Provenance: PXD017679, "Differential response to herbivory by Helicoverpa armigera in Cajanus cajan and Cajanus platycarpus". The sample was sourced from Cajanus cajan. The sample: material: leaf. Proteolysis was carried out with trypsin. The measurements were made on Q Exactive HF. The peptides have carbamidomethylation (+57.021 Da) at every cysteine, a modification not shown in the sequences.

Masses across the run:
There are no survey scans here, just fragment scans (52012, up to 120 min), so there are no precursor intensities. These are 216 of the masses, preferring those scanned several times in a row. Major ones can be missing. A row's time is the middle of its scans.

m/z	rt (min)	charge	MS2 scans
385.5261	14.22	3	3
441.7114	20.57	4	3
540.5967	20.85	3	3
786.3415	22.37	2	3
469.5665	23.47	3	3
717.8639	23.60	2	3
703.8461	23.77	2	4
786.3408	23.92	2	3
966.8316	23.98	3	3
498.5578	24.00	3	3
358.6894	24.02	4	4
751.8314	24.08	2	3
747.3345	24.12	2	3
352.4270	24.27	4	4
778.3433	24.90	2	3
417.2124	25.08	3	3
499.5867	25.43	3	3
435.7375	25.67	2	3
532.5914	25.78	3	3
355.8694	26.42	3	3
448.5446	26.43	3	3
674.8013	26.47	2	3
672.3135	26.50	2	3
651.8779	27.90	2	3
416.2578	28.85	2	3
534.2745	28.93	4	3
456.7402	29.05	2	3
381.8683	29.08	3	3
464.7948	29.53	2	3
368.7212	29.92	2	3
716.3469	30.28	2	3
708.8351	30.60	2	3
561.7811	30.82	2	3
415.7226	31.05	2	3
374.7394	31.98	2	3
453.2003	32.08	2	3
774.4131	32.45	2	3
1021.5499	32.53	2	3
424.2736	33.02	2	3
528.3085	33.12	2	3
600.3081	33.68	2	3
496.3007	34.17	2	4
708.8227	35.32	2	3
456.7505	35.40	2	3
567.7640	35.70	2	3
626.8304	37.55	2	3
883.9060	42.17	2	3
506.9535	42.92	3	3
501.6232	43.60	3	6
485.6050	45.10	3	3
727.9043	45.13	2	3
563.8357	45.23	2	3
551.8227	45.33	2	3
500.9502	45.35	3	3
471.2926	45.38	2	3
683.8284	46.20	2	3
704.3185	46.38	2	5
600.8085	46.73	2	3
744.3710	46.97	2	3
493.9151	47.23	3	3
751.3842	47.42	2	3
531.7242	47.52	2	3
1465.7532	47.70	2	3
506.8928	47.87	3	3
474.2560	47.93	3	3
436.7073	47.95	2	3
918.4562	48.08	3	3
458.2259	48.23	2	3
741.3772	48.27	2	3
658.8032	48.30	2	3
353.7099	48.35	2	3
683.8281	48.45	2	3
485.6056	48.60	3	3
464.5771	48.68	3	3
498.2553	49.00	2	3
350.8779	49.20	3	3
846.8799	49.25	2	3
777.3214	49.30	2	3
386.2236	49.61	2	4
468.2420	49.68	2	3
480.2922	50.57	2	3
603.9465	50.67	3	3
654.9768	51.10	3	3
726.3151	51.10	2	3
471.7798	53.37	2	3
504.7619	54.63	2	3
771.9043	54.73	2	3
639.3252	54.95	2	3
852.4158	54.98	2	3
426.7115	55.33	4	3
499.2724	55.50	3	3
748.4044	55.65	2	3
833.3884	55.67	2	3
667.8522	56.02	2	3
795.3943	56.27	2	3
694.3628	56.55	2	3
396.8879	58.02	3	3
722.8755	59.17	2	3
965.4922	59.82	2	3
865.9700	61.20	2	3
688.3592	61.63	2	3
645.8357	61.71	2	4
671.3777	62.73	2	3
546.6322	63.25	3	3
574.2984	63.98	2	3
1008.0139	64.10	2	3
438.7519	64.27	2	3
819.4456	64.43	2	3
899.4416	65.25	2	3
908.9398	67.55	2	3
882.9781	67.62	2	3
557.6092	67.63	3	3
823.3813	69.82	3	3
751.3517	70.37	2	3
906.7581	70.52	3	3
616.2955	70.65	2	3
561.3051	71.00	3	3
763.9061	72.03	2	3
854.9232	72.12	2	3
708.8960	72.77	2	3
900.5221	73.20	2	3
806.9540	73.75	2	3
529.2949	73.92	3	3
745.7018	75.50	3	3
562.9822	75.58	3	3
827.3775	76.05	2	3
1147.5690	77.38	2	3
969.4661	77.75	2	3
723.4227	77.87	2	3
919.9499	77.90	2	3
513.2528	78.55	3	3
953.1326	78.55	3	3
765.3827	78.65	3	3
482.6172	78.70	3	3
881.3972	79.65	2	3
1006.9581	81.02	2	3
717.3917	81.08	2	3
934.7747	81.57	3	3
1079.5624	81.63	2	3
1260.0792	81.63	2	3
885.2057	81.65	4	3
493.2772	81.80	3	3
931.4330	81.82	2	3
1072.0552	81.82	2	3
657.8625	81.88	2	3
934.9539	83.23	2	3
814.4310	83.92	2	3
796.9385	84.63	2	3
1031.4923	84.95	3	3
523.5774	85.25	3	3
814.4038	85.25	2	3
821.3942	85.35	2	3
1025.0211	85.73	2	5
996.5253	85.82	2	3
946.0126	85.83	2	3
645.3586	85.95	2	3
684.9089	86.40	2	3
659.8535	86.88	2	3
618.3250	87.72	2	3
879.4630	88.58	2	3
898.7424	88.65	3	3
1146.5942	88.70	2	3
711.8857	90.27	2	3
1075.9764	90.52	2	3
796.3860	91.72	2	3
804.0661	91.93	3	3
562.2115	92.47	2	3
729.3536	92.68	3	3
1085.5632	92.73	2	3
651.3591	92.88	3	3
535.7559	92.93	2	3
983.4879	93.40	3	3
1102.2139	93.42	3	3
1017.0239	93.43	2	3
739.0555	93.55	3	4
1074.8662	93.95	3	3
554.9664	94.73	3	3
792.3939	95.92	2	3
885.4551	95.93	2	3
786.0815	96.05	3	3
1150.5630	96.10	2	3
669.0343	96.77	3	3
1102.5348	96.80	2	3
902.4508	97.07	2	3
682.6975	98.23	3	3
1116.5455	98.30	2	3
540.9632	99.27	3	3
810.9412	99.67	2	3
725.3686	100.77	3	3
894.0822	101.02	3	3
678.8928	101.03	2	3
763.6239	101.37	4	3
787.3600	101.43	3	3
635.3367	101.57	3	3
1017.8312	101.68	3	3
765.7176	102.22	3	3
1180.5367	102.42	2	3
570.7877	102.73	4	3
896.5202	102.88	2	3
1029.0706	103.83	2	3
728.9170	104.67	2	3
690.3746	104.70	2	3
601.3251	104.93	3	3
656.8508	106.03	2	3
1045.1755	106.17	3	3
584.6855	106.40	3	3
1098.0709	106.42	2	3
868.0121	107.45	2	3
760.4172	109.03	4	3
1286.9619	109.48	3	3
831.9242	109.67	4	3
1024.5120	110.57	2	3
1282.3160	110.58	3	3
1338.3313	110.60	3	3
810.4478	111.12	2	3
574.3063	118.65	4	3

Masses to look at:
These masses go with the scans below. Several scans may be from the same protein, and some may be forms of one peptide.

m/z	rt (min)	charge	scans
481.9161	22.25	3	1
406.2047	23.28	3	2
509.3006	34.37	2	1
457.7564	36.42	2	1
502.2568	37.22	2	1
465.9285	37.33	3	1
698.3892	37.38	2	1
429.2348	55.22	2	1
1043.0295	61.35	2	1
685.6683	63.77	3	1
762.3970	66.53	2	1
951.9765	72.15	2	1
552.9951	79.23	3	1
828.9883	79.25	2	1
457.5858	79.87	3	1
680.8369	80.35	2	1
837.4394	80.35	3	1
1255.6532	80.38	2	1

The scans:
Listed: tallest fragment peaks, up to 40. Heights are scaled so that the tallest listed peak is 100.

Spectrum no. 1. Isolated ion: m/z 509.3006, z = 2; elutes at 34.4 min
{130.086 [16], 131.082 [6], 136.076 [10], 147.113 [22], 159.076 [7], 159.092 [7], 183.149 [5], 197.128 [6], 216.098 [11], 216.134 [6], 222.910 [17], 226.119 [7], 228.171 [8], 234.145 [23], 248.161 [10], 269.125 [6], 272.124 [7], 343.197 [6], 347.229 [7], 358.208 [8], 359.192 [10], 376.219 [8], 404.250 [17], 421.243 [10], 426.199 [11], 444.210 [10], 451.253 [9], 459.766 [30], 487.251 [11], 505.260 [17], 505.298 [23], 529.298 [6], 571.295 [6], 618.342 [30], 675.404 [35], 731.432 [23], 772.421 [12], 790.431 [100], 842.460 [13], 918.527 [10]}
Hits:
- VKDGLTGLSK - 0.99
Annotation:
| m/z | ion |
|---|---|
| 130.086 | y1-NH3 |
| 131.082 | int(TG-CO) |
| 147.113 | y1 |
| 159.076 | int(TG) |
| 216.134 | y2-H2O |
| 228.171 | b2 |
| 234.145 | y2 |
| 343.197 | b3 |
| 347.229 | y3 |
| 359.192 | int(TGLS) |
| 404.250 | y4 |
| 451.253 | y9-NH3 2+ |
| 459.766 | y9 2+ |
| 505.298 | y5 |
| 675.404 | y7 |
| 772.421 | y8-H2O |
| 790.431 | y8 |
| 918.527 | y9 |

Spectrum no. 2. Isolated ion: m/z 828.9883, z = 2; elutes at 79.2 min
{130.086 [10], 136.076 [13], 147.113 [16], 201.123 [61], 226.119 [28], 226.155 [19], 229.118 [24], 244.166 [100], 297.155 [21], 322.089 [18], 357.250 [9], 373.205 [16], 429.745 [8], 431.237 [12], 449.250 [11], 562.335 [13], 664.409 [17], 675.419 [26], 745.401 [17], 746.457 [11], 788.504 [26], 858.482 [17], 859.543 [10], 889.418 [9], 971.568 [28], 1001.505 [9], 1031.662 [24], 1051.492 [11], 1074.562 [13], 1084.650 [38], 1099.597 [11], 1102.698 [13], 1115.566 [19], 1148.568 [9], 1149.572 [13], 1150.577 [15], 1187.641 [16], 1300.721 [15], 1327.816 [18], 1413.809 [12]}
Hits:
- DITPQAPTHILIIPK - 0.99
Annotation:
| m/z | ion |
|---|---|
| 130.086 | y1-NH3 |
| 147.113 | y1 |
| 201.123 | a2 |
| 226.119 | int(PQ) |
| 226.155 | y2-H2O |
| 229.118 | b2 |
| 244.166 | y2 |
| 297.155 | int(PQA) |
| 357.250 | y3 |
| 449.250 | int(PTHI) |
| 562.335 | int(PTHIL) |
| 664.409 | y12 2+ |
| 675.419 | int(PTHILI) |
| 1031.662 | y9 |
| 1074.562 | b10 |
| 1102.698 | y10 |
| 1187.641 | b11 |
| 1300.721 | b12 |
| 1327.816 | y12 |
| 1413.809 | b13 |

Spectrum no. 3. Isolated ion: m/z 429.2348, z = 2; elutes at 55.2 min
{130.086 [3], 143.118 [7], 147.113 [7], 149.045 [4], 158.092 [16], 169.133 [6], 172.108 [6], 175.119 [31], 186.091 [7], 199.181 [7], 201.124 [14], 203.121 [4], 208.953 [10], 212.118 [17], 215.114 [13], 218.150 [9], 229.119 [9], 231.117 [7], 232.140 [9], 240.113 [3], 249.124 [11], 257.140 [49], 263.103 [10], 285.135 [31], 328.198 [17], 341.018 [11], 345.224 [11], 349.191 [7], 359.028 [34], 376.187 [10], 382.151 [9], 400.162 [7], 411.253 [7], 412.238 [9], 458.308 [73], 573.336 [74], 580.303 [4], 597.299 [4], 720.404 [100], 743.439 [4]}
Hits:
- HFDILGR - 0.99
Annotation:
| m/z | ion |
|---|---|
| 158.092 | y1-NH3 |
| 175.119 | y1 |
| 201.124 | int(DI-CO) |
| 215.114 | y2-NH3 |
| 229.119 | int(DI) |
| 232.140 | y2 |
| 257.140 | a2 |
| 263.103 | int(FD) |
| 285.135 | b2 |
| 328.198 | y3-NH3 |
| 345.224 | y3 |
| 376.187 | int(FDI) |
| 382.151 | b3-H2O |
| 400.162 | b3 |
| 458.308 | y4 |
| 573.336 | y5 |
| 720.404 | y6 |

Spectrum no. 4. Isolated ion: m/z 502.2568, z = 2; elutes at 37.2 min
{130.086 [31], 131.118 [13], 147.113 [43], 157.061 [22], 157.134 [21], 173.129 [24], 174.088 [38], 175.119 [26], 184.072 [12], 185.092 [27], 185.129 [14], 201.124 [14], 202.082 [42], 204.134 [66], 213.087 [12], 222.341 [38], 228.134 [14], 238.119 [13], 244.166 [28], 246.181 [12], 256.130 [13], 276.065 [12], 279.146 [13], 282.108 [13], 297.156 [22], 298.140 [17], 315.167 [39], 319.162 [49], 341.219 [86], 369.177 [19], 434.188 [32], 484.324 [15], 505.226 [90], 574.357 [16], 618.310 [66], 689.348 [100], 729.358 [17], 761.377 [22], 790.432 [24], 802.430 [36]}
Hits:
- NSLAIADDGK - 0.99
Annotation:
| m/z | ion |
|---|---|
| 130.086 | y1-NH3 |
| 147.113 | y1 |
| 157.134 | int(LA-CO) |
| 173.129 | int(SL-CO) |
| 174.088 | a2 |
| 184.072 | b2-H2O |
| 185.129 | int(LA) |
| 201.124 | int(SL) |
| 202.082 | b2 |
| 204.134 | y2 |
| 297.156 | b3-H2O |
| 298.140 | b3-NH3 |
| 315.167 | b3 |
| 319.162 | y3 |
| 369.177 | b4-NH3 |
| 434.188 | y4 |
| 505.226 | y5 |
| 618.310 | y6 |
| 689.348 | y7 |
| 802.430 | y8 |

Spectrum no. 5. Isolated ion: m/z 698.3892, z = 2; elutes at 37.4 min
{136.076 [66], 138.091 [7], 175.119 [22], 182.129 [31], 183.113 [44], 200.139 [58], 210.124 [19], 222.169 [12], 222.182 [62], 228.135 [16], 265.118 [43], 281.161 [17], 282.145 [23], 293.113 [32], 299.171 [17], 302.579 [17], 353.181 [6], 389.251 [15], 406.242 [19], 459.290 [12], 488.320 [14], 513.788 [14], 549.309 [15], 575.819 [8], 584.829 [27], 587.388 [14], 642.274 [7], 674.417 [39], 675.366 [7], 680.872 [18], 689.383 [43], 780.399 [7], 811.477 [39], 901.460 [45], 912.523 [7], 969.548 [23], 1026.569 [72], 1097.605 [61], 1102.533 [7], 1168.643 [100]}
Hits:
- QVAAGGTHSVVLTR - 0.99
Annotation:
| m/z | ion |
|---|---|
| 175.119 | y1 |
| 200.139 | a2 |
| 210.124 | b2-H2O |
| 228.135 | b2 |
| 281.161 | b3-H2O |
| 282.145 | b3-NH3 |
| 299.171 | b3 |
| 353.181 | b4-NH3 |
| 389.251 | y3 |
| 406.242 | y7 2+ |
| 488.320 | y4 |
| 513.788 | y10 2+ |
| 549.309 | y11 2+ |
| 575.819 | y12-H2O 2+ |
| 584.829 | y12 2+ |
| 587.388 | y5 |
| 674.417 | y6 |
| 689.383 | prec-H2O 2+ |
| 811.477 | y7 |
| 912.523 | y8 |
| 969.548 | y9 |
| 1026.569 | y10 |
| 1097.605 | y11 |
| 1168.643 | y12 |
Likely interfering peptide: YESNPESEAQLK (2+, m/z 697.83): b2 293.113, y4 459.290, y6 675.366, y8 901.460, y10 1102.533

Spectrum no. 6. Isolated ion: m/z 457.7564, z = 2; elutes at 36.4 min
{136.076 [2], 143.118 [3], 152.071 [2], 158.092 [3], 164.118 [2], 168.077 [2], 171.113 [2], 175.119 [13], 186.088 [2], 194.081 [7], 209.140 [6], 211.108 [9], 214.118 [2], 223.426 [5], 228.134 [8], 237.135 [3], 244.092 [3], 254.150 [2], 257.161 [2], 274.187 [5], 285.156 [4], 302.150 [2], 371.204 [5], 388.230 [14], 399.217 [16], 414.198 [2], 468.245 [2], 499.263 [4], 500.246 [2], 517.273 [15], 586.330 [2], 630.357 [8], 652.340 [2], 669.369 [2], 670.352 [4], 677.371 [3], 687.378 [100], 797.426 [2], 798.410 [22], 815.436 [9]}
Hits:
- VQGLENVR - 0.99
Annotation:
| m/z | ion |
|---|---|
| 143.118 | int(GL-CO) |
| 158.092 | y1-NH3 |
| 171.113 | int(GL) |
| 175.119 | y1 |
| 186.088 | int(QG) |
| 211.108 | b2-NH3 |
| 214.118 | int(NV) |
| 228.134 | b2 |
| 244.092 | int(EN) |
| 257.161 | a3 |
| 274.187 | y2 |
| 285.156 | b3 |
| 371.204 | y3-NH3 |
| 388.230 | y3 |
| 399.217 | y7-H2O 2+ |
| 414.198 | int(GLEN) |
| 499.263 | y4-H2O |
| 500.246 | y4-NH3 |
| 517.273 | y4 |
| 630.357 | y5 |
| 669.369 | y6-H2O |
| 670.352 | y6-NH3 |
| 687.378 | y6 |
| 797.426 | y7-H2O |
| 798.410 | y7-NH3 |
| 815.436 | y7 |

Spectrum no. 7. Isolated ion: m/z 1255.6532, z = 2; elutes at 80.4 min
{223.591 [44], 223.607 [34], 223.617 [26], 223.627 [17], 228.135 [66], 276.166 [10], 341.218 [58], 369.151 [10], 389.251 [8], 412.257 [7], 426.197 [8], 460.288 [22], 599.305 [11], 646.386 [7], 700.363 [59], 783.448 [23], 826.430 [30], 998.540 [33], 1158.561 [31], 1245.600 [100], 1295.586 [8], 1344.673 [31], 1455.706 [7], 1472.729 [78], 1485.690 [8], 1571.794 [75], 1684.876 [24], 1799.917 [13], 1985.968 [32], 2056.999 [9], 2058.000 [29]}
Hits:
- VQLLAGEDIVQVSCGGTHSVALTR - 0.99
Annotation:
| m/z | ion |
|---|---|
| 228.135 | b2 |
| 276.166 | y2 |
| 341.218 | b3 |
| 389.251 | y3 |
| 460.288 | y4 |
| 646.386 | y6 |
| 783.448 | y7 |
| 826.430 | b8 |
| 998.540 | y10 |
| 1158.561 | y11 |
| 1245.600 | y12 |
| 1344.673 | y13 |
| 1455.706 | y14-NH3 |
| 1472.729 | y14 |
| 1571.794 | y15 |
| 1684.876 | y16 |
| 1799.917 | y17 |
| 1985.968 | y19 |
| 2056.999 | y20 |

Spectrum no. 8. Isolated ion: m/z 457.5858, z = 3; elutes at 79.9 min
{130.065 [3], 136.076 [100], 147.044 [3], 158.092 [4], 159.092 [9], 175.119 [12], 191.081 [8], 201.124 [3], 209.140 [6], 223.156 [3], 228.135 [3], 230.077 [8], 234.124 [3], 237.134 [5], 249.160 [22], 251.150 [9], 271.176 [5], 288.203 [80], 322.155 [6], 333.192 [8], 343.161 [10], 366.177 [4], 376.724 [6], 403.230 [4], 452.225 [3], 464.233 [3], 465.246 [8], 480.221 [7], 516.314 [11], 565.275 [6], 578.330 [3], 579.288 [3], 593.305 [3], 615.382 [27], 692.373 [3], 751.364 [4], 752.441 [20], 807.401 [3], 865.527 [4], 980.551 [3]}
Hits:
- YLNDLHVLDLR - 0.99
Annotation:
| m/z | ion |
|---|---|
| 136.076 | imm Y |
| 158.092 | y1-NH3 |
| 175.119 | y1 |
| 209.140 | int(HV-CO) |
| 223.156 | int(LH-CO) |
| 228.135 | int(LN) |
| 230.077 | int(ND) |
| 237.134 | int(HV) |
| 249.160 | a2 |
| 251.150 | int(LH) |
| 271.176 | y2-NH3 |
| 288.203 | y2 |
| 343.161 | int(LND) |
| 366.177 | int(DLH) |
| 376.724 | y6 2+ |
| 403.230 | y3 |
| 465.246 | int(DLHV) |
| 480.221 | int(NDLH) |
| 516.314 | y4 |
| 615.382 | y5 |
| 752.441 | y6 |
| 865.527 | y7 |
| 980.551 | y8 |

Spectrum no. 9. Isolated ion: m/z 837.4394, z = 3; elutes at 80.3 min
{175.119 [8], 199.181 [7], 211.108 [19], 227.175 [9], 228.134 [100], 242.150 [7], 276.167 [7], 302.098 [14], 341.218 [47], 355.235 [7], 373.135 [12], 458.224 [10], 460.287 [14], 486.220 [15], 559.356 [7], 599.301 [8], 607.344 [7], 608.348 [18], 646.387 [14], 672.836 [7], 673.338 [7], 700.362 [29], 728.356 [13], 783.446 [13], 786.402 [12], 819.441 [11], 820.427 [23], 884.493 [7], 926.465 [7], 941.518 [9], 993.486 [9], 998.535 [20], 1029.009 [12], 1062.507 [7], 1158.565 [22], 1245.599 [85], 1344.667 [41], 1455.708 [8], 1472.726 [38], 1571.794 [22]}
The same neutral mass as scan 7, in a different charge state and at about the same time. The peaks in common include that scan's y6, y7, y10, y11, y12, y13, y14 and y15.
Hits:
- VQLLAGEDIVQVSCGGTHSVALTR - 0.99
Annotation:
| m/z | ion |
|---|---|
| 175.119 | y1 |
| 199.181 | int(LL-CO) |
| 211.108 | b2-NH3 |
| 227.175 | int(LL) |
| 228.134 | b2 |
| 242.150 | int(QL) |
| 276.167 | y2 |
| 302.098 | int(GED) |
| 341.218 | b3 |
| 355.235 | int(QLL) |
| 373.135 | int(AGED) |
| 460.287 | y4 |
| 559.356 | y5 |
| 646.387 | y6 |
| 672.836 | y13 2+ |
| 673.338 | y13 2+ M+1 |
| 728.356 | y14-NH3 2+ |
| 783.446 | y7 |
| 786.402 | y15 2+ |
| 884.493 | y8 |
| 941.518 | y9 |
| 993.486 | y19 2+ |
| 998.535 | y10 |
| 1029.009 | y20 2+ |
| 1158.565 | y11 |
| 1245.599 | y12 |
| 1344.667 | y13 |
| 1455.708 | y14-NH3 |
| 1472.726 | y14 |
| 1571.794 | y15 |

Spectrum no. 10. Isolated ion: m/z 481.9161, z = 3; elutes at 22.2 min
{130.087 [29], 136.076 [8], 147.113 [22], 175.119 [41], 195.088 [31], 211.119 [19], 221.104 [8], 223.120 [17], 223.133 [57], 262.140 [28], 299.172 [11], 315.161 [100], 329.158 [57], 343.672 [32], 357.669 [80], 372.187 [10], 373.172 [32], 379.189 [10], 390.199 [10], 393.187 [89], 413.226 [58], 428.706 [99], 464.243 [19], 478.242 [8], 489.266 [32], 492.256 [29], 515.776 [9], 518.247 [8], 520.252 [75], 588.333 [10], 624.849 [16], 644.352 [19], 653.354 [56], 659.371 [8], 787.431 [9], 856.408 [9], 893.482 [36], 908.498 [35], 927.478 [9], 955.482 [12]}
Hits:
- ARYEHGAAVVQDK - 0.99
Annotation:
| m/z | ion |
|---|---|
| 130.087 | y1-NH3 |
| 136.076 | imm Y |
| 147.113 | y1 |
| 195.088 | int(HG) |
| 211.119 | b2-NH3 |
| 262.140 | y2 |
| 299.172 | int(GAAV) |
| 329.158 | b5 2+ |
| 357.669 | b6 2+ |
| 372.187 | y3-H2O |
| 373.172 | y3-NH3 |
| 390.199 | y3 |
| 393.187 | b7 2+ |
| 428.706 | b8 2+ |
| 478.242 | b9 2+ |
| 489.266 | y4 |
| 492.256 | a4 |
| 520.252 | b4 |
| 588.333 | y5 |
| 659.371 | y6 |
| 787.431 | y8 |
| 856.408 | b8 |
| 927.478 | a9 |
| 955.482 | b9 |

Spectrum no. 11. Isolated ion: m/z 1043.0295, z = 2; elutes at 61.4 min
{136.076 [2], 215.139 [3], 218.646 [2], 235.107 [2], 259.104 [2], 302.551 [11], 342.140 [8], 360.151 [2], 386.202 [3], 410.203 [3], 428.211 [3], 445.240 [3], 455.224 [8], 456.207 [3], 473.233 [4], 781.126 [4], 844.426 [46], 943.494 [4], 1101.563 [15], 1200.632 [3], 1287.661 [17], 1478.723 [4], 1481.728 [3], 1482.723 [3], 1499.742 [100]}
Hits:
- ITGNSIPDSVSAVPNATNATR - 0.90
Annotation:
| m/z | ion |
|---|---|
| 215.139 | b2 |
| 259.104 | int(GNS) |
| 360.151 | int(TGNS) |
| 386.202 | b4 |
| 445.240 | a5 |
| 455.224 | b5-H2O |
| 456.207 | b5-NH3 |
| 473.233 | b5 |
| 844.426 | y8 |
| 943.494 | y9 |
| 1101.563 | y11 |
| 1200.632 | y12 |
| 1287.661 | y13 |
| 1481.728 | y15-H2O |
| 1482.723 | y15-NH3 |
| 1499.742 | y15 |

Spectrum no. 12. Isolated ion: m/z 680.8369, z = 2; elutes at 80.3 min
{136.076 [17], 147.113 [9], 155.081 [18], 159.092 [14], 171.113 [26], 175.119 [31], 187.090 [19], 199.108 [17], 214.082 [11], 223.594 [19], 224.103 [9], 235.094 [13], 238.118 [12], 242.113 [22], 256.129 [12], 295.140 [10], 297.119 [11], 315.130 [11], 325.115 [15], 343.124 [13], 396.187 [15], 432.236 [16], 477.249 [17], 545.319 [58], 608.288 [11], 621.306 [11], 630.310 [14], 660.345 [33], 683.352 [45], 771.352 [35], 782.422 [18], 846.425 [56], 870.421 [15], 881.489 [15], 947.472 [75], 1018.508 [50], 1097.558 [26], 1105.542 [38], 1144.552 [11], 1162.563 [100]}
Hits:
- TPGSATWDLAWR - 0.99
Annotation:
| m/z | ion |
|---|---|
| 155.081 | int(PG) |
| 159.092 | imm W |
| 171.113 | a2 |
| 175.119 | y1 |
| 199.108 | b2 |
| 224.103 | int(PGS-H2O) |
| 238.118 | b3-H2O |
| 242.113 | int(PGS) |
| 256.129 | b3 |
| 396.187 | b5-H2O |
| 432.236 | y3 |
| 545.319 | y4 |
| 621.306 | y11-H2O 2+ |
| 630.310 | y11 2+ |
| 660.345 | y5 |
| 846.425 | y6 |
| 947.472 | y7 |
| 1018.508 | y8 |
| 1105.542 | y9 |
| 1144.552 | y10-H2O |
| 1162.563 | y10 |

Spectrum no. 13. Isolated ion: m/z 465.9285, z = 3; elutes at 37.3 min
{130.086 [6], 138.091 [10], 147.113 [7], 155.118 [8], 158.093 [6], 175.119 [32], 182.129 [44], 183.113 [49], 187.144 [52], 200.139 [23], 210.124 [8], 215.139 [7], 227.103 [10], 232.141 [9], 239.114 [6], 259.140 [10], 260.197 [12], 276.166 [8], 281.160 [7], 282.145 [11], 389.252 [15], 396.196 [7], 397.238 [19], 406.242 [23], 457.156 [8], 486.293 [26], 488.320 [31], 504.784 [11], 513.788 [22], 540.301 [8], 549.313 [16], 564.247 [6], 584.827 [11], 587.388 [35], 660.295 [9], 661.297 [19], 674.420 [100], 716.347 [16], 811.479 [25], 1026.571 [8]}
The same neutral mass as scan 5, at another charge and at about the same time. Recurring here: that scan's y5, y6, y7, y7 2+, y10, y10 2+, y11 2+ and y12 2+.
Hits:
- QVAAGGTHSVVLTR - 0.99
Annotation:
| m/z | ion |
|---|---|
| 158.093 | y1-NH3 |
| 175.119 | y1 |
| 187.144 | int(LT-CO) |
| 200.139 | a2 |
| 210.124 | b2-H2O |
| 215.139 | int(LT) |
| 239.114 | int(TH) |
| 259.140 | y2-NH3 |
| 276.166 | y2 |
| 281.160 | b3-H2O |
| 282.145 | b3-NH3 |
| 389.252 | y3 |
| 396.196 | b9-H2O 2+ |
| 397.238 | y7-H2O 2+ |
| 406.242 | y7 2+ |
| 488.320 | y4 |
| 504.784 | y10-H2O 2+ |
| 513.788 | y10 2+ |
| 540.301 | y11-H2O 2+ |
| 549.313 | y11 2+ |
| 584.827 | y12 2+ |
| 587.388 | y5 |
| 674.420 | y6 |
| 811.479 | y7 |
| 1026.571 | y10 |

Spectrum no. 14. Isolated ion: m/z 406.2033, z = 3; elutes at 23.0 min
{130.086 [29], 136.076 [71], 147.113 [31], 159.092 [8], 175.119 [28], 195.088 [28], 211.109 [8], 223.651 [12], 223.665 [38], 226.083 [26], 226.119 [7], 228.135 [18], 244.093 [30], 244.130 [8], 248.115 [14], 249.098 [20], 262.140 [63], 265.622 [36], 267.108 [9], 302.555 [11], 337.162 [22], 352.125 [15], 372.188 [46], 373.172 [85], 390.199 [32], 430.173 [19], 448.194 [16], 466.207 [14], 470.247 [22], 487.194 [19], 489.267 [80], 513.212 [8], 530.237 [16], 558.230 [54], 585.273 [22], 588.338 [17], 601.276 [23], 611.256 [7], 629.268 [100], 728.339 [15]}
Relative to scan 10, this peptide measures about 227.14 Da lighter. Shared peaks include scan 10's y1, y2, y3, y4 and y5. Shifted by that mass: that scan's b8 to 629.268 (b6 here), b9 to 728.339 (b7 here).
Hits:
- YEHGAAVVQDK - 0.99
Annotation:
| m/z | ion |
|---|---|
| 130.086 | y1-NH3 |
| 136.076 | imm Y |
| 147.113 | y1 |
| 195.088 | int(HG) |
| 228.135 | int(VQ) |
| 244.093 | int(QD) |
| 244.130 | y2-H2O |
| 249.098 | int(EH-H2O) |
| 262.140 | y2 |
| 267.108 | int(EH) |
| 337.162 | int(HGAA) |
| 372.188 | y3-H2O |
| 373.172 | y3-NH3 |
| 390.199 | y3 |
| 430.173 | b3 |
| 487.194 | b4 |
| 489.267 | y4 |
| 530.237 | a5 |
| 558.230 | b5 |
| 588.338 | y5 |
| 601.276 | a6 |
| 611.256 | b6-H2O |
| 629.268 | b6 |
| 728.339 | b7 |

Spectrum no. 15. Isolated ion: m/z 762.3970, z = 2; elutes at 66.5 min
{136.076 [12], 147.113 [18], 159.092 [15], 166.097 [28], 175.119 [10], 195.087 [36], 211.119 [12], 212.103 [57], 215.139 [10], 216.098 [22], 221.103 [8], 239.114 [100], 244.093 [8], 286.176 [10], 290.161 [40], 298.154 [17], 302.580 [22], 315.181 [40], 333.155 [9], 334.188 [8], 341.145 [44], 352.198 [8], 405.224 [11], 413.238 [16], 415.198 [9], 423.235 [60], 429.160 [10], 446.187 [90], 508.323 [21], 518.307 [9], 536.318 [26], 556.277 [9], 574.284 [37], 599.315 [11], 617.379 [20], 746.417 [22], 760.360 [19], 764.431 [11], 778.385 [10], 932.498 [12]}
Hits:
- HTLAIVEWKPNES - 0.99
Annotation:
| m/z | ion |
|---|---|
| 159.092 | imm W |
| 211.119 | a2 |
| 212.103 | int(PN) |
| 215.139 | int(TL) |
| 216.098 | int(NE-CO) |
| 221.103 | b2-H2O |
| 239.114 | b2 |
| 244.093 | int(NE) |
| 286.176 | int(TLA) |
| 315.181 | int(WK) |
| 334.188 | b3-H2O |
| 341.145 | int(PNE) |
| 352.198 | b3 |
| 405.224 | b4-H2O |
| 413.238 | int(AIVE) |
| 415.198 | int(VEW) |
| 423.235 | b4 |
| 429.160 | y4-NH3 |
| 446.187 | y4 |
| 508.323 | a5 |
| 518.307 | b5-H2O |
| 536.318 | b5 |
| 556.277 | y5-H2O |
| 574.284 | y5 |
| 617.379 | b6-H2O |
| 746.417 | b7-H2O |
| 760.360 | y6 |
| 764.431 | b7 |
| 932.498 | b8-H2O |

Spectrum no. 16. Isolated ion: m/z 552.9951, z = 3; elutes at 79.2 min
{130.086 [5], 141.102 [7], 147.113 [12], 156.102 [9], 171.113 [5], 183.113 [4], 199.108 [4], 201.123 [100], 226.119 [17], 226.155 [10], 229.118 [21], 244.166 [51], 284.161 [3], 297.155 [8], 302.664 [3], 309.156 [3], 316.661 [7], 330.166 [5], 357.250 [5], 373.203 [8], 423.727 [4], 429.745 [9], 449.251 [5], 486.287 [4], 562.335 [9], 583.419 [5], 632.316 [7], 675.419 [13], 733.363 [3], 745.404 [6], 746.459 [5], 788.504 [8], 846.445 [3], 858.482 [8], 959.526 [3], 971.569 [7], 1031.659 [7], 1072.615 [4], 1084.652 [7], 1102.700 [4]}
The same neutral mass as scan 2, in a different charge state and at about the same time. Recurring here: that scan's b2, y1, y2, y3, y9 and y10.
Hits:
- DITPQAPTHILIIPK - 0.99
Annotation:
| m/z | ion |
|---|---|
| 130.086 | y1-NH3 |
| 147.113 | y1 |
| 171.113 | int(TP-CO) |
| 199.108 | int(TP) |
| 201.123 | a2 |
| 226.119 | int(PQ) |
| 226.155 | y2-H2O |
| 229.118 | b2 |
| 244.166 | y2 |
| 297.155 | int(PQA) |
| 330.166 | b3 |
| 357.250 | y3 |
| 449.251 | int(PTHI) |
| 562.335 | int(PTHIL) |
| 583.419 | y5 |
| 632.316 | int(PQAPTH) |
| 675.419 | int(PTHILI) |
| 1031.659 | y9 |
| 1102.700 | y10 |

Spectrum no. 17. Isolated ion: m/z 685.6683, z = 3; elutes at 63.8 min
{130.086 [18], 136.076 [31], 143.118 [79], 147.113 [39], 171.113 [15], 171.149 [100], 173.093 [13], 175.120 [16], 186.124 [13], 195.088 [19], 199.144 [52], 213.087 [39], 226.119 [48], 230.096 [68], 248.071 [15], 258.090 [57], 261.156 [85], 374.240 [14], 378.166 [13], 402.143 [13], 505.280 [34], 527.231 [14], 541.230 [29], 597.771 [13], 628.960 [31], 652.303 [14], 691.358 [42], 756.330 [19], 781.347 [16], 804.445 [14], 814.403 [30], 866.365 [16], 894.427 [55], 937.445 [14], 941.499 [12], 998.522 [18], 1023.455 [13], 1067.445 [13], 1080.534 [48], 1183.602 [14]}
Hits:
- AVPCSGATGAGQGHLWMINK - 0.99
Annotation:
| m/z | ion |
|---|---|
| 130.086 | y1-NH3 |
| 143.118 | a2 |
| 147.113 | y1 |
| 171.113 | b2 |
| 261.156 | y2 |
| 374.240 | y3 |
| 402.143 | int(PCSG) |
| 505.280 | y4 |
| 691.358 | y5 |
| 804.445 | y6 |
| 814.403 | y16 2+ |
| 894.427 | y17 2+ |
| 941.499 | y7 |
| 998.522 | y8 |
| 1183.602 | y10 |

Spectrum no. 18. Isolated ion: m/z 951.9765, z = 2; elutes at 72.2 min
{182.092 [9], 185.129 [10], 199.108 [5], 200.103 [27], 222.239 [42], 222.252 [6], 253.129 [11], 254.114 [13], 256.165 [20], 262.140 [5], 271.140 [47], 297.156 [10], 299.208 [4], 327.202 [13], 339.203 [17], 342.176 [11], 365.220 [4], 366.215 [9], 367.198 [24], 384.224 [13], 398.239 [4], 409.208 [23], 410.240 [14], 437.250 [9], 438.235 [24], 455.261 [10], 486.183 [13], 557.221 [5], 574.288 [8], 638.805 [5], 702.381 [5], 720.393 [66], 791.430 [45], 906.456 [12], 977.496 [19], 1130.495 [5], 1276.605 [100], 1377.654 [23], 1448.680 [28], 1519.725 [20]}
Hits:
- QAALAATPSDADAPTIFDK - 0.99
Annotation:
| m/z | ion |
|---|---|
| 182.092 | b2-H2O |
| 185.129 | int(AL) |
| 199.108 | int(TP) |
| 200.103 | b2 |
| 253.129 | b3-H2O |
| 254.114 | b3-NH3 |
| 256.165 | int(AAL) |
| 262.140 | y2 |
| 271.140 | b3 |
| 327.202 | int(AALA) |
| 366.215 | b4-H2O |
| 367.198 | b4-NH3 |
| 384.224 | b4 |
| 409.208 | y3 |
| 437.250 | b5-H2O |
| 438.235 | b5-NH3 |
| 455.261 | b5 |
| 486.183 | int(PSDAD) |
| 557.221 | int(PSDADA) |
| 574.288 | int(PTIFD) |
| 638.805 | y12 2+ |
| 702.381 | y6-H2O |
| 720.393 | y6 |
| 791.430 | y7 |
| 906.456 | y8 |
| 977.496 | y9 |
| 1276.605 | y12 |
| 1377.654 | y13 |
| 1448.680 | y14 |
| 1519.725 | y15 |

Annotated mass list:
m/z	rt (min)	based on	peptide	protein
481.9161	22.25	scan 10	ARYEHGAAVVQDK	Acyl-CoA-binding domain-containing protein 4 (A0A151TW45)
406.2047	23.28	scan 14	YEHGAAVVQDK	Acyl-CoA-binding domain-containing protein 4 (A0A151TW45)
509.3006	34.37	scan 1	VKDGLTGLSK	14 kDa zinc-binding protein (A0A151R6N3)
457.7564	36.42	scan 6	VQGLENVR	E3 ubiquitin-protein ligase HERC4 (A0A151S172)
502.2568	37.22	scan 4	NSLAIADDGK	E3 ubiquitin-protein ligase HERC4 (A0A151S172)
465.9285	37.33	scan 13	QVAAGGTHSVVLTR	E3 ubiquitin-protein ligase HERC4 (A0A151S172)
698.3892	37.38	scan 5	QVAAGGTHSVVLTR	E3 ubiquitin-protein ligase HERC4 (A0A151S172)
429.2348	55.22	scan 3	HFDILGR	14 kDa zinc-binding protein (A0A151R6N3)
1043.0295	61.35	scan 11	ITGNSIPDSVSAVPNATNATR	Acyl-CoA-binding domain-containing protein 4 (A0A151TW45)
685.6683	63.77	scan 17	AVPCSGATGAGQGHLWMINK	HAT C-terminal dimerisation domain-containing protein (A0A151QWC7)
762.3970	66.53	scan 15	HTLAIVEWKPNES	E3 ubiquitin-protein ligase HERC4 (A0A151S172)
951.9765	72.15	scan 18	QAALAATPSDADAPTIFDK	14 kDa zinc-binding protein (A0A151R6N3)
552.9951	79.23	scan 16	DITPQAPTHILIIPK	14 kDa zinc-binding protein (A0A151R6N3)
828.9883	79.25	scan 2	DITPQAPTHILIIPK	14 kDa zinc-binding protein (A0A151R6N3)
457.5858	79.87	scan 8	YLNDLHVLDLR	Acyl-CoA-binding domain-containing protein 4 (A0A151TW45)
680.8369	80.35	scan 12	TPGSATWDLAWR	HAT C-terminal dimerisation domain-containing protein (A0A151QWC7)
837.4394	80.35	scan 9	VQLLAGEDIVQVSCGGTHSVALTR	E3 ubiquitin-protein ligase HERC4 (A0A151S172)
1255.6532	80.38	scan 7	VQLLAGEDIVQVSCGGTHSVALTR	E3 ubiquitin-protein ligase HERC4 (A0A151S172)

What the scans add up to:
- Scans 1, 2, 3, 16 and 18: 4 peptides of 14 kDa zinc-binding protein (KK1_040554, A0A151R6N3). These scans cover residues 6-24, 46-70 and 75-81 of its 131 residues.
- Scans 4, 5, 6, 7, 9, 13 and 15: 5 peptides of E3 ubiquitin-protein ligase HERC4 (KK1_029783, A0A151S172). These scans cover residues 49-58, 155-168, 193-200, 297-320 and 379-391 of its 391 residues.
- Scans 8, 10, 11 and 14: 4 peptides of Acyl-CoA-binding domain-containing protein 4 (KK1_010463, A0A151TW45). These scans cover residues 139-151, 163-173 and 444-464 of its 614 residues.
- Scans 12 and 17: 2 peptides of HAT C-terminal dimerisation domain-containing protein (KK1_044500, A0A151QWC7). These scans cover residues 64-95 of its 588 residues.